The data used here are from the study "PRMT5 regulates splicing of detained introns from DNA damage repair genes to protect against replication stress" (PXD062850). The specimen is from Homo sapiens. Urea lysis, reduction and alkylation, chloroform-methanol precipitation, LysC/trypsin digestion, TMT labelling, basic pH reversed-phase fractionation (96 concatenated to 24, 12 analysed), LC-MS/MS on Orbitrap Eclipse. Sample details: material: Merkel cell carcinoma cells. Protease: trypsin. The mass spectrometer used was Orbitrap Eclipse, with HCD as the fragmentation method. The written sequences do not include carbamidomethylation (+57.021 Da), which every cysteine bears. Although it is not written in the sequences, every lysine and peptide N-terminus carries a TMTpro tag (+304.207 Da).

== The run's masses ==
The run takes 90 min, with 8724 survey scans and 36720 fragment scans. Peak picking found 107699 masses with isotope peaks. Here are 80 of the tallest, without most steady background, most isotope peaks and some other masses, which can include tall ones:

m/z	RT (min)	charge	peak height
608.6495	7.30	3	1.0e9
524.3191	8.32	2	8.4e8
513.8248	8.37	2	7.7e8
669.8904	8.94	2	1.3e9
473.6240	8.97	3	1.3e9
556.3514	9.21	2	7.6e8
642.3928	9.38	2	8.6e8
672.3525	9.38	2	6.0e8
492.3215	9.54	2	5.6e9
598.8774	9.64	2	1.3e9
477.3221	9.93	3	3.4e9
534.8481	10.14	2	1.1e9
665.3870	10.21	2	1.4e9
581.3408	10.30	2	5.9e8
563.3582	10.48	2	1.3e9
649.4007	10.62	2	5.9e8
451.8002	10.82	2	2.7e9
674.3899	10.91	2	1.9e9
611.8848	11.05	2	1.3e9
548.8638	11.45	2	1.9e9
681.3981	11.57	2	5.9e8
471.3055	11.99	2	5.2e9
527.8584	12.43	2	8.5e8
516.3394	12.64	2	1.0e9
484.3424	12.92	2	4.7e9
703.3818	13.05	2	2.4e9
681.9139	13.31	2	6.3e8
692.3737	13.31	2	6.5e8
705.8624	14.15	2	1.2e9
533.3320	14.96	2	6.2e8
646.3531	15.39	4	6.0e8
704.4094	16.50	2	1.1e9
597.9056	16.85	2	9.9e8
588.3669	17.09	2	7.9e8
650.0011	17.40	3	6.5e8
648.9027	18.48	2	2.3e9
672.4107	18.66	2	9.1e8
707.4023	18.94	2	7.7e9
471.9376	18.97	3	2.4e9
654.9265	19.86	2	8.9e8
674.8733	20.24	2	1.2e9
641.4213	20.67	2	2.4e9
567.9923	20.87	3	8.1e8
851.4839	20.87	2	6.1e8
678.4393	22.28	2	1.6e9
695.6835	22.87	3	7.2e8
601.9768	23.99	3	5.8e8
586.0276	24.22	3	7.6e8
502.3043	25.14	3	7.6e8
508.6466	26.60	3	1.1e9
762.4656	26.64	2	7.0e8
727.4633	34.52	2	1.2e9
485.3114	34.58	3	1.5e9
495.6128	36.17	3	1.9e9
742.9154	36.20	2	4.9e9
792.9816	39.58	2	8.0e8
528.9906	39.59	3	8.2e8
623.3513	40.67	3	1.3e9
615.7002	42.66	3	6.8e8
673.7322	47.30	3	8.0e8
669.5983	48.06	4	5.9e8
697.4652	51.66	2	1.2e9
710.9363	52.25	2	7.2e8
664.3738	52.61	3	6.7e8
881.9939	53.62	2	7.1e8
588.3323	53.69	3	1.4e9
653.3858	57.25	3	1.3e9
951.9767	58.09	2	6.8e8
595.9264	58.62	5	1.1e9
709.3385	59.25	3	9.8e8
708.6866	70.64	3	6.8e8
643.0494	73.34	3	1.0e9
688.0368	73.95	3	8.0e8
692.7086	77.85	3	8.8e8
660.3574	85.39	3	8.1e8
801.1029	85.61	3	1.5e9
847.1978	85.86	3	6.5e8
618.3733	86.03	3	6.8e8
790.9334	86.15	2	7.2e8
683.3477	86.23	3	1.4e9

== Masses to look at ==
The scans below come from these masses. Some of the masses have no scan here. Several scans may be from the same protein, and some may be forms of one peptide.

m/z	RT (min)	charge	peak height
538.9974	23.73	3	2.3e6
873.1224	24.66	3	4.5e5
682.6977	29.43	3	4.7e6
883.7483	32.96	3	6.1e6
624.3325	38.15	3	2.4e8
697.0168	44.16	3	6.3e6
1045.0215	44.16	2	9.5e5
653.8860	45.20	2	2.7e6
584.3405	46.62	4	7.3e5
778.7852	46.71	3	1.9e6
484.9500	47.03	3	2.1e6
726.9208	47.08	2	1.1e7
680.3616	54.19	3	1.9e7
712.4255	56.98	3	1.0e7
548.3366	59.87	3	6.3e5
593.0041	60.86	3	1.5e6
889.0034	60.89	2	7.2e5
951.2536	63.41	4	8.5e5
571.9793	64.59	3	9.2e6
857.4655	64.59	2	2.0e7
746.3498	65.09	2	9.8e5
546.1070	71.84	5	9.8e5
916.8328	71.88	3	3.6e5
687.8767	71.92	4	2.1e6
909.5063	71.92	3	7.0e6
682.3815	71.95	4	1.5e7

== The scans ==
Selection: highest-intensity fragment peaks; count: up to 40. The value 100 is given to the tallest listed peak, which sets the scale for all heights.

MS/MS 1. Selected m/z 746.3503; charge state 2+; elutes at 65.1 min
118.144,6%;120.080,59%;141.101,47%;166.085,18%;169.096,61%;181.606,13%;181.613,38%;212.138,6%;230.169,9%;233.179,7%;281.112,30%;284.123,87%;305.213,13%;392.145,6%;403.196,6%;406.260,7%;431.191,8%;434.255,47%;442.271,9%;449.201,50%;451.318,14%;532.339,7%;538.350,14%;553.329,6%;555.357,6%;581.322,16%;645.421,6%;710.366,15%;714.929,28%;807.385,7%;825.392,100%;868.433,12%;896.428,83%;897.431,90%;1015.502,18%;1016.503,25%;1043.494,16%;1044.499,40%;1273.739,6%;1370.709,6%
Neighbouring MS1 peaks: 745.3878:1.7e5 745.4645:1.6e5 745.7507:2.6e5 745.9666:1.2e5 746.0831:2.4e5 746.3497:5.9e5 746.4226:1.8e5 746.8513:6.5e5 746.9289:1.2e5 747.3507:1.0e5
Suggested sequence: EFEDAFPADF (very strong)
Fragment matches:
  825.39 b4
  897.43 b5 iso1
  284.12 internal-PAD
  896.43 b5
  169.10 internal-PA
  120.08 F immonium
  449.20 y4
  141.10 internal-PA-CO
  434.26 b1
  281.11 y2
  166.09 y1
  1015.50 a6
  1043.49 b6
  581.32 b2
  710.37 b3
  305.21 cleaved tag
  868.43 a5
  431.19 y4-H2O
  807.39 b4-H2O
  406.26 a1
  392.15 internal-FED
  553.33 a2

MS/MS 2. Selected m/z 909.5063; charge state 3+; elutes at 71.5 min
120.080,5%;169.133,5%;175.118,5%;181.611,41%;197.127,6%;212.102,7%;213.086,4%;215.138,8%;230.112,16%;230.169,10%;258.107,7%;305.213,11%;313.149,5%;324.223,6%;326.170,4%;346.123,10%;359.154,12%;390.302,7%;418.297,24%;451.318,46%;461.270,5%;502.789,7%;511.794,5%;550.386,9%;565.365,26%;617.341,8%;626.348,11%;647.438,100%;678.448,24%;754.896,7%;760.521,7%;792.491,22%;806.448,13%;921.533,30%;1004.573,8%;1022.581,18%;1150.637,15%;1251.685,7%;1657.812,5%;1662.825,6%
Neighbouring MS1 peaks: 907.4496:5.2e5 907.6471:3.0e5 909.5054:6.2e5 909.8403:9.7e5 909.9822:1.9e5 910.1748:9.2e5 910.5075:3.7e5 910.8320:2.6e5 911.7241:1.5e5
Suggested sequence: LFLNETQTQEITEDIPVK (very strong)
Fragment matches:
  647.44 y3
  451.32 y1
  921.53 b5
  565.37 b2
  418.30 b1
  678.45 b3
  792.49 b4
  1022.58 b6
  230.11 internal-TQ
  1150.64 b7
  359.15 internal-ETQ
  305.21 cleaved tag
  346.12 internal-TED
  550.39 y2
  1004.57 b6-H2O
  215.14 internal-IT
  390.30 a1
  212.10 internal-TQ-H2O
  760.52 y4
  258.11 internal-QE
  1251.69 b8
  324.22 y3²⁺
  197.13 internal-PV
  120.08 F immonium
  169.13 internal-PV-CO
  326.17 internal-DIP

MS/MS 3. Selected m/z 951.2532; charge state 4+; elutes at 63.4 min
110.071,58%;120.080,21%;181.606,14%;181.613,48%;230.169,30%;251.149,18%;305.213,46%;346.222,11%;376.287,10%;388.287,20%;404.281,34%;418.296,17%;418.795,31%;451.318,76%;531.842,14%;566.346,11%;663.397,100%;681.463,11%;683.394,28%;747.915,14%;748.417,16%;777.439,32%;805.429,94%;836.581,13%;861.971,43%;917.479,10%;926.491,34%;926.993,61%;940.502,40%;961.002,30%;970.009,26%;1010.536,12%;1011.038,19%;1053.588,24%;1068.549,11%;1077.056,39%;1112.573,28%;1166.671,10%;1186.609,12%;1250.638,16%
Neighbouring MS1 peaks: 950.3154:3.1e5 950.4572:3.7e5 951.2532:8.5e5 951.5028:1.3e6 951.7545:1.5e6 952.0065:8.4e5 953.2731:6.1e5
Suggested sequence: VKPESTDEDLESVDAFQHLIYNPDK (very strong)
Fragment matches:
  663.40 y3
  805.43 b9²⁺
  451.32 y1
  926.99 b11²⁺ iso1
  110.07 H immonium
  305.21 cleaved tag
  861.97 b10²⁺
  940.50 y5
  1077.06 b14²⁺
  404.28 b1
  926.49 b11²⁺
  777.44 y4
  418.80 b2²⁺
  961.00 b12-H2O²⁺
  683.39 b7²⁺
  1112.57 b15²⁺
  970.01 b12²⁺
  1053.59 y6
  120.08 F immonium
  1011.04 b13-NH3²⁺
  251.15 internal-HL
  748.42 b8²⁺ iso1
  747.92 b8²⁺
  531.84 b4²⁺
  836.58 b2
  1010.54 b13-H2O²⁺
  1068.55 b14-NH3²⁺
  566.35 y2
  917.48 b11-H2O²⁺
  1166.67 y7
  376.29 a1

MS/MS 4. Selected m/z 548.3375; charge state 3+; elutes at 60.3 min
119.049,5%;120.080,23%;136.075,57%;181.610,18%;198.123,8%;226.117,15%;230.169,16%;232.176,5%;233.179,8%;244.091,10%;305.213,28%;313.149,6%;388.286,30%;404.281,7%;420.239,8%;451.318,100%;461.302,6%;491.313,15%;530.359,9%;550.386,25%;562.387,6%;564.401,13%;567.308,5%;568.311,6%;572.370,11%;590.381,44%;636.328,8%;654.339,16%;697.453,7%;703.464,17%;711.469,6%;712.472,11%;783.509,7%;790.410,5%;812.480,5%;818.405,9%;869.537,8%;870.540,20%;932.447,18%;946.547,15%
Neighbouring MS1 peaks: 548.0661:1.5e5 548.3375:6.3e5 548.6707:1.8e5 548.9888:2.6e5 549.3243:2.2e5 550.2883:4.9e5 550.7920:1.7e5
Suggested sequence: VSVIQDFVK (very strong)
Fragment matches:
  451.32 y1
  590.38 b3
  305.21 cleaved tag
  550.39 y2
  120.08 F immonium
  703.46 b4
  946.55 b6
  491.31 b2
  572.37 b3-H2O
  244.09 internal-QD
  404.28 b1
  697.45 y3
  562.39 a3
  812.48 y4

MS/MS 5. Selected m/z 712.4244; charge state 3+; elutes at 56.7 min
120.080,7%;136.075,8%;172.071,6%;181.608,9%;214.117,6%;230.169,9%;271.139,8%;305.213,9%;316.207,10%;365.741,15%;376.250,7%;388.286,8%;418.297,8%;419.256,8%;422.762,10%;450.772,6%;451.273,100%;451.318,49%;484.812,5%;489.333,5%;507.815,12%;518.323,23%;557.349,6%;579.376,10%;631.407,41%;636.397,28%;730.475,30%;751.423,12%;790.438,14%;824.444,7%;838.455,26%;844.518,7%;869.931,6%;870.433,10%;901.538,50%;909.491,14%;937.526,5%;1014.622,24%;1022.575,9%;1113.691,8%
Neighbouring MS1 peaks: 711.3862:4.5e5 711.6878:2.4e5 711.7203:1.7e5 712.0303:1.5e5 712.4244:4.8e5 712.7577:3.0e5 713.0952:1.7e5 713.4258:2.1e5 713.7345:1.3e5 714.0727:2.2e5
Suggested sequence: NVIVNGLVLASDGQK (very strong)
Fragment matches:
  901.54 b6
  451.32 y1
  631.41 b3
  730.48 b4
  636.40 y3
  838.46 y5
  1014.62 b7
  518.32 b2
  909.49 y6
  751.42 y4
  579.38 y2
  1022.58 y7
  305.21 cleaved tag
  1113.69 b8
  271.14 internal-VNG
  419.26 b1
  844.52 b5
  214.12 internal-VN
  172.07 internal-NG

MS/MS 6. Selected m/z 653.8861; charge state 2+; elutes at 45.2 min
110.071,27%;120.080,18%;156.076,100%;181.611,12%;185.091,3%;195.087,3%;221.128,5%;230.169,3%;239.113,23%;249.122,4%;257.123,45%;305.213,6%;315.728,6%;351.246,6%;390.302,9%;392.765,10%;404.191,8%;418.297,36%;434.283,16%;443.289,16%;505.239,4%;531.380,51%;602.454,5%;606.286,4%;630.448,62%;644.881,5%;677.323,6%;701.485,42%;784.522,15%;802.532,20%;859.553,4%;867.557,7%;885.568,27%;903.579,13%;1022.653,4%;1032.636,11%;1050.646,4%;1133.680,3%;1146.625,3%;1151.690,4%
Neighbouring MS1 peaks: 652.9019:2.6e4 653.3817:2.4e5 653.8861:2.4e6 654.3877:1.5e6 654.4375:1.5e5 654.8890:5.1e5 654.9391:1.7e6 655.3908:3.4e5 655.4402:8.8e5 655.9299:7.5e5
Suggested sequence: LLVATTFTH (very strong)
Fragment matches:
  156.08 y1
  630.45 b3
  531.38 b2
  257.12 y2
  701.49 b4
  418.30 b1
  110.07 H immonium
  885.57 b6-H2O
  239.11 y2-H2O
  802.53 b5
  120.08 F immonium
  784.52 b5-H2O
  903.58 b6
  1032.64 b7-H2O
  390.30 a1
  404.19 y3
  677.32 y6
  305.21 cleaved tag
  644.88 prec-H2O²⁺
  602.45 a3
  221.13 internal-TF-CO
  1050.65 b7
  505.24 y4
  1022.65 a7
  606.29 y5
  1151.69 b8
  249.12 internal-TF
  1133.68 b8-H2O

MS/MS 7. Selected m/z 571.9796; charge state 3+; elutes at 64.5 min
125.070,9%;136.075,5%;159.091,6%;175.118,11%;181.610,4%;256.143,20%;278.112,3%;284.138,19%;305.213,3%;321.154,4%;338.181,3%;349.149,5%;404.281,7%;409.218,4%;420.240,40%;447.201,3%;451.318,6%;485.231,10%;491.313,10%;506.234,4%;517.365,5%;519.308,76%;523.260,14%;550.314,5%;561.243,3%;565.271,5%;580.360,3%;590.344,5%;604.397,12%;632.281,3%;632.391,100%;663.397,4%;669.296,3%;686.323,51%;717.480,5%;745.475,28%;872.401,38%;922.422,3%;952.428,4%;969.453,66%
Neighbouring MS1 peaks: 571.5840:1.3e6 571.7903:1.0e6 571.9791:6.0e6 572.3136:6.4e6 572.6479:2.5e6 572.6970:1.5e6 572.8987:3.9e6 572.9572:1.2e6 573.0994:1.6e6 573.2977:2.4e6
Suggested sequence: DVLLPWYNAYR (very strong)
Fragment matches:
  632.39 b3
  519.31 b2
  969.45 y7
  686.32 y5
  420.24 b1
  872.40 y6
  745.48 b4
  256.14 internal-PW-CO
  284.14 internal-PW
  523.26 y4
  604.40 a3
  175.12 y1
  485.23 y7²⁺
  491.31 a2
  159.09 W immonium
  717.48 a4
  136.08 Y immonium
  349.15 internal-YNA
  321.15 y2-NH3
  506.23 y4-NH3
  409.22 y3
  952.43 y7-NH3
  447.20 internal-PWY
  305.21 cleaved tag
  632.28 internal-PWYNA
  278.11 internal-YN
  338.18 y2
  669.30 y5-NH3
  561.24 internal-PWYN

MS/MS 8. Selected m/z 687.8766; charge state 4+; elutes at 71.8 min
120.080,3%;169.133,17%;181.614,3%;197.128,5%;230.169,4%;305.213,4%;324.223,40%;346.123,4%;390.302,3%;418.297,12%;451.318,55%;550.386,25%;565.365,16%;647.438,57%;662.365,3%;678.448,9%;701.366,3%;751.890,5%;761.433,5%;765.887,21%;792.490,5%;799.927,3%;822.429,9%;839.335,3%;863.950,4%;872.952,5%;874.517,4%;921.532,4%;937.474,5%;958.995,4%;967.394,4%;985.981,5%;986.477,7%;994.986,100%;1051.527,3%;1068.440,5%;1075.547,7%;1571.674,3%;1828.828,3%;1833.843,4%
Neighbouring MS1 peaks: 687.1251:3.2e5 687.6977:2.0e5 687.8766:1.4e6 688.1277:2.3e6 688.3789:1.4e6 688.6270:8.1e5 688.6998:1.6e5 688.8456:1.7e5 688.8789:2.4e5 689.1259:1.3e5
Compared with scan 2, the neutral mass is about 21.98 Da heavier. The peaks in common include that scan's b2, b3, b4, b5, y1, y2, y3 and y3²⁺.
Suggested sequence: LFLNETQTQEITEDIPVK and a sodium ion in place of a proton (+21.982 Da), position not fixed by the fragments (strong)
Fragment matches:
  647.44 y3
  451.32 y1
  324.22 y3²⁺
  550.39 y2
  169.13 internal-PV-CO
  565.37 b2
  418.30 b1
  678.45 b3
  197.13 internal-PV
  792.49 b4
  305.21 cleaved tag
  921.53 b5
  346.12 internal-TED
  863.95 y12²⁺
  390.30 a1
  799.93 y11²⁺
  120.08 F immonium

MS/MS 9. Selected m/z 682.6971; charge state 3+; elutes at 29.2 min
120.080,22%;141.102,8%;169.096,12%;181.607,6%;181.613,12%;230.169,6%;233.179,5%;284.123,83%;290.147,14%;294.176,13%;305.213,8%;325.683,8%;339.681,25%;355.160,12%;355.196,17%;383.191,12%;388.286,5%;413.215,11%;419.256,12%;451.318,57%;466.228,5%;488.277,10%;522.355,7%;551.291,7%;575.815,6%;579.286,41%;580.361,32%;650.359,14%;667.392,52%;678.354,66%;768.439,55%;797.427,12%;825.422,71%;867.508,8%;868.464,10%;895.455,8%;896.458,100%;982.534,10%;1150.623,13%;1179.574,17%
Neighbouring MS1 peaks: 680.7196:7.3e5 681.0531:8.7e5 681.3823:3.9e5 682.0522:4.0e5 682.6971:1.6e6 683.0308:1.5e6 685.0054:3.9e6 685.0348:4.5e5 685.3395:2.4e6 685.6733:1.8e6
Suggested sequence: NCVFAPADVTSEK (very strong)
Fragment matches:
  896.46 b5
  284.12 internal-PAD
  825.42 b4
  678.35 b3
  451.32 y1
  768.44 y4
  667.39 y3
  579.29 b2
  580.36 y2
  120.08 F immonium
  1179.57 b8
  650.36 a3
  1150.62 y8
  355.16 internal-APAD
  419.26 b1
  169.10 internal-AP
  383.19 internal-PADV
  797.43 a4
  868.46 a5
  982.53 y6
  325.68 y3-NH3²⁺
  141.10 internal-AP-CO
  305.21 cleaved tag
  867.51 y5
  551.29 a2
  575.82 y8²⁺

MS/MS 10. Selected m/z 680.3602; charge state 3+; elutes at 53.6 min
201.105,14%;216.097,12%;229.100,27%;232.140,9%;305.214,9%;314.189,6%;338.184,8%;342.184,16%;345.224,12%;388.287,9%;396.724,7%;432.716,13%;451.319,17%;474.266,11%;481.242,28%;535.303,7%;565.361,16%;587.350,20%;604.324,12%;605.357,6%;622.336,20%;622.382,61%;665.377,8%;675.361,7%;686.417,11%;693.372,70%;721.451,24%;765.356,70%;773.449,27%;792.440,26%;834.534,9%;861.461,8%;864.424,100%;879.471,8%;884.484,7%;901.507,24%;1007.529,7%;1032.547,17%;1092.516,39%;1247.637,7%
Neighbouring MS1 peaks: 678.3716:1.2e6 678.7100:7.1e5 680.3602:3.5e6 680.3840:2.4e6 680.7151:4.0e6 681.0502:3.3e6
Suggested sequence: TESAVSQMQSVIELGR (very strong)
Fragment matches:
  693.37 b4
  773.45 y7
  792.44 b5
  901.51 y8
  622.34 b3
  587.35 y5
  1032.55 y9
  604.32 b3-H2O
  345.22 y3
  474.27 y4
  686.42 y6
  305.21 cleaved tag
  232.14 y2
  665.38 a4
  861.46 b6-H2O
  879.47 b6
  1007.53 b7
  535.30 b2
  675.36 b4-H2O
  884.48 y8-NH3
  1247.64 y11
Likely interfering peptide: DTEDVPMILVGNK/3 at m/z 680.38, with y1 451.32, y2 565.36, y3 622.38, y4 721.45, b4 765.36, y5 834.53, b5 864.42, b7 1092.52

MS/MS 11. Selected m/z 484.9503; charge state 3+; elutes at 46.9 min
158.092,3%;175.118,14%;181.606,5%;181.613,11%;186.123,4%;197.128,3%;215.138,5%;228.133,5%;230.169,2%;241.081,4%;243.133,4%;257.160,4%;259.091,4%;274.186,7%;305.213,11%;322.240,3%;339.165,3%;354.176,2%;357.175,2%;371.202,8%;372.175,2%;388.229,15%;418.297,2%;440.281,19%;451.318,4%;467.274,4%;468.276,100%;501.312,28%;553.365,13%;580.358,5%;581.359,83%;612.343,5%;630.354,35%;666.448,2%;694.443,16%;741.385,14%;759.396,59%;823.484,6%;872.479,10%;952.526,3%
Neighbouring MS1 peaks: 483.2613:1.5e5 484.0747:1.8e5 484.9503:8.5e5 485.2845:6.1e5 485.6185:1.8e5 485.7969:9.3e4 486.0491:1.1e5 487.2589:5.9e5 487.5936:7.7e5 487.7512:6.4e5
Suggested sequence: YIIEELNVR (very strong)
Fragment matches:
  468.28 b1
  581.36 b2
  759.40 y6
  630.35 y5
  501.31 y4
  440.28 a1
  694.44 b3
  388.23 y3
  741.39 y6-H2O
  175.12 y1
  553.37 a2
  305.21 cleaved tag
  872.48 y7
  371.20 y3-NH3
  274.19 y2
  823.48 b4
  215.14 internal-IE-CO
  612.34 y5-H2O
  228.13 internal-LN
  259.09 internal-EE
  243.13 internal-IE
  241.08 internal-EE-H2O
  257.16 y2-NH3
  339.17 internal-ELN-H2O
  952.53 b5
  158.09 y1-NH3
  666.45 a3
  357.18 internal-ELN
  372.18 internal-IEE

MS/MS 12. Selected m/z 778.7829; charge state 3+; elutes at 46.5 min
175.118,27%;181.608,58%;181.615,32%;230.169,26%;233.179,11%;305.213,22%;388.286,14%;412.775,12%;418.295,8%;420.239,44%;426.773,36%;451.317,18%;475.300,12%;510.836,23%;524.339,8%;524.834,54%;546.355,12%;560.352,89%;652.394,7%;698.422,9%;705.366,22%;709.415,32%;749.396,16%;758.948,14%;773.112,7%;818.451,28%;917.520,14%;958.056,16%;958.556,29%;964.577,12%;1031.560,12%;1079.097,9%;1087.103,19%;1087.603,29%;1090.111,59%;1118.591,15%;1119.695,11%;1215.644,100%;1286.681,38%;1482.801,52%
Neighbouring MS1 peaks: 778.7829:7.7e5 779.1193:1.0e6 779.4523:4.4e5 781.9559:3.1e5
Suggested sequence: DKPVAPSNVLSMAQLR (very strong)
Fragment matches:
  1215.64 y11
  560.35 b5²⁺
  524.83 b4²⁺
  1482.80 y14
  420.24 b1
  1286.68 y12
  426.77 b2²⁺
  709.42 b8²⁺
  958.56 y15²⁺ iso1
  818.45 y7
  175.12 y1
  305.21 cleaved tag
  705.37 y6
  958.06 y15²⁺
  1118.59 y10
  758.95 b9²⁺
  917.52 y8
  475.30 b3²⁺
  1031.56 y9
  1119.70 b5
  773.11 prec-NH3³⁺
  652.39 b7²⁺

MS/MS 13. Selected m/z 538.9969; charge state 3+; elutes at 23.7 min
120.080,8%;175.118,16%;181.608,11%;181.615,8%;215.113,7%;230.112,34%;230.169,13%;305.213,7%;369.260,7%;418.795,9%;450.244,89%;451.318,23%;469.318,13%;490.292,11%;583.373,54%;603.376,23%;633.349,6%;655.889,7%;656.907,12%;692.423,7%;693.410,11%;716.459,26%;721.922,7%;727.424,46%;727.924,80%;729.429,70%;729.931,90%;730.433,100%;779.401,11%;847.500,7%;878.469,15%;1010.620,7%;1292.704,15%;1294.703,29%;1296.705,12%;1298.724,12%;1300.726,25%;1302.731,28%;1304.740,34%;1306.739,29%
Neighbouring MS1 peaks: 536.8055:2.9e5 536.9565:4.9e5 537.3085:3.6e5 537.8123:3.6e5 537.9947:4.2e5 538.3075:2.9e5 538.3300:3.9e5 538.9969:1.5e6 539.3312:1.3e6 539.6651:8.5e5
Suggested sequence: KVTIDFAGR (very strong)
Fragment matches:
  450.24 y4
  583.37 b5²⁺
  175.12 y1
  878.47 y8
  469.32 b3²⁺
  656.91 b6²⁺
  779.40 y7
  418.80 b2²⁺
  120.08 F immonium
  305.21 cleaved tag
  369.26 b1²⁺
  215.11 y2-NH3
  692.42 b7²⁺

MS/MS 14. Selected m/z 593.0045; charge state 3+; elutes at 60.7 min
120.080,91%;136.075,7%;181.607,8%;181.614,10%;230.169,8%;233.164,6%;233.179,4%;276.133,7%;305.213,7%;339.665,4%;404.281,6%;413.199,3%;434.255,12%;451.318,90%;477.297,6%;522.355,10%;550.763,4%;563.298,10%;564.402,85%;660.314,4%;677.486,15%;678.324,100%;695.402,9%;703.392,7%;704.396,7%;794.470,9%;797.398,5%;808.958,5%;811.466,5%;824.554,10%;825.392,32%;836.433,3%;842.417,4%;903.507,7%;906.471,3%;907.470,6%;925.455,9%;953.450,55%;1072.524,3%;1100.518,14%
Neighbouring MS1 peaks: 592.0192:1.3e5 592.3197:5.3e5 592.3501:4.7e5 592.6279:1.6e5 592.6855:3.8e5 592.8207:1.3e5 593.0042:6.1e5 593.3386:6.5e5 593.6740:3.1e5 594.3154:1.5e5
Suggested sequence: EEDFQFILK (very strong)
Fragment matches:
  678.32 b3
  120.08 F immonium
  451.32 y1
  564.40 y2
  953.45 b5
  825.39 b4
  677.49 y3
  1100.52 b6
  434.26 b1
  824.55 y4
  563.30 b2
  925.46 a5
  305.21 cleaved tag
  276.13 internal-FQ
  797.40 a4
  660.31 b3-H2O
  1072.52 a6

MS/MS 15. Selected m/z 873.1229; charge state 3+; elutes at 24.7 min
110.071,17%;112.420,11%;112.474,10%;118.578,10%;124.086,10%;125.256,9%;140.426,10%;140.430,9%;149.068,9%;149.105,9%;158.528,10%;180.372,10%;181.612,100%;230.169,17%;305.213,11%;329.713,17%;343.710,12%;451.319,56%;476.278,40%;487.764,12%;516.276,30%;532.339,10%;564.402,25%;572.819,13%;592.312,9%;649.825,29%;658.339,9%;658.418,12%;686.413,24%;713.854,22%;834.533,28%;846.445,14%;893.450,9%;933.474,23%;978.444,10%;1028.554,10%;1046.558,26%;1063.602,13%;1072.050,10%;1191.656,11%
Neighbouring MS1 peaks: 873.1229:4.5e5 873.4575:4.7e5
Suggested sequence: GNPICSLHDQGAGGN(deam)GNVLK (strong)
Fragment matches:
  451.32 y1
  476.28 b2
  649.83 b9²⁺
  834.53 y5
  1046.56 b7
  564.40 y2
  686.41 b4
  933.47 b6
  713.85 b10²⁺
  110.07 H immonium
  846.45 b5
  1063.60 y8
  658.42 a4
  1191.66 y10
  305.21 cleaved tag
  1028.55 b7-H2O
  592.31 b8²⁺

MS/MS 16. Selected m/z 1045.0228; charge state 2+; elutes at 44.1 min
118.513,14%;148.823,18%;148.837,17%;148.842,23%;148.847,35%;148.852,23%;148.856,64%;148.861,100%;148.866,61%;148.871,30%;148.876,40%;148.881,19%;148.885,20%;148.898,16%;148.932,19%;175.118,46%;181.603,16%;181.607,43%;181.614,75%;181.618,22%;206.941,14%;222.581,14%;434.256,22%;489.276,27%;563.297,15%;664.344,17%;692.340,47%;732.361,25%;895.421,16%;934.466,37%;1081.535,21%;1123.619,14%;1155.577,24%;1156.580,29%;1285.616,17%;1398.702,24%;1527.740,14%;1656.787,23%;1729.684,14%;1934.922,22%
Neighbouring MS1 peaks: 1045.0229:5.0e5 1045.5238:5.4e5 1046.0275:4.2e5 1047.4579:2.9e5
Suggested sequence: EEEIEFLYNENTVR (very strong)
Fragment matches:
  692.34 b3
  175.12 y1
  934.47 b5
  1156.58 y9 iso1
  489.28 y4
  732.36 y6
  1155.58 y9
  434.26 b1
  1081.54 b6
  664.34 a3
  895.42 y7
  563.30 b2

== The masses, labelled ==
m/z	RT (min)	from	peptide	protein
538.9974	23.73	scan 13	KVTIDFAGR	TRIP4
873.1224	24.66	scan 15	GNPICSLHDQGAGGN(deam)GNVLK	PFAS
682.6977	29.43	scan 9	NCVFAPADVTSEK	HSD17B10
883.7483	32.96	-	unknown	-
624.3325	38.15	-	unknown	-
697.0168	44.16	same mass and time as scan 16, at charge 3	EEEIEFLYNENTVR	IARS1
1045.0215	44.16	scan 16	EEEIEFLYNENTVR	IARS1
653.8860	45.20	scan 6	LLVATTFTH	IARS1
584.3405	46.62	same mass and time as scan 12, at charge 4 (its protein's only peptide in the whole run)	DKPVAPSNVLSMAQLR	POLR3E (rests on one peptide)
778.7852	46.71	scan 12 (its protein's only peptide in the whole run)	DKPVAPSNVLSMAQLR	POLR3E (rests on one peptide)
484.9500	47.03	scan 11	YIIEELNVR	IARS1
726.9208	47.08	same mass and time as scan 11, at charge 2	YIIEELNVR	IARS1
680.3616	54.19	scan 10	TESAVSQMQSVIELGR	IARS1
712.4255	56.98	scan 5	NVIVNGLVLASDGQK	IARS1
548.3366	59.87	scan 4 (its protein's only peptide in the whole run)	VSVIQDFVK	CGGBP1 (rests on one peptide)
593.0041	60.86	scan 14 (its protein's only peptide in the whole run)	EEDFQFILK	HID1 (rests on one peptide)
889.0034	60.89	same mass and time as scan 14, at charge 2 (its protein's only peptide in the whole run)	EEDFQFILK	HID1 (rests on one peptide)
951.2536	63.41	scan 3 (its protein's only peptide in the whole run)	VKPESTDEDLESVDAFQHLIYNPDK	ZNF644 (rests on one peptide)
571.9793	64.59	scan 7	DVLLPWYNAYR	IARS1
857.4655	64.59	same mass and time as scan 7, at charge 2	DVLLPWYNAYR	IARS1
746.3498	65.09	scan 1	EFEDAFPADF	IARS1
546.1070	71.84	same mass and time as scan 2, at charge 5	LFLNETQTQEITEDIPVK	IARS1
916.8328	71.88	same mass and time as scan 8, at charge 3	LFLNETQTQEITEDIPVK plus a sodium ion in place of a proton (+21.982 Da), site not determined	IARS1
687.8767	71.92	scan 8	LFLNETQTQEITEDIPVK with a sodium ion in place of a proton (+21.982 Da) (unlocalised)	IARS1
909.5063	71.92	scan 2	LFLNETQTQEITEDIPVK	IARS1
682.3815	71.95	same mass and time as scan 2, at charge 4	LFLNETQTQEITEDIPVK	IARS1

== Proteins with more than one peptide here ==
- Scans 1, 2, 5, 6, 7, 8, 10, 11 and 16: 8 peptides of Isoleucine--tRNA ligase, cytoplasmic (IARS1, P41252). These scans cover residues 387-395, 547-556, 586-600, 651-661, 673-686, 818-833, 869-877 and 1227-1244 of its 1262 residues.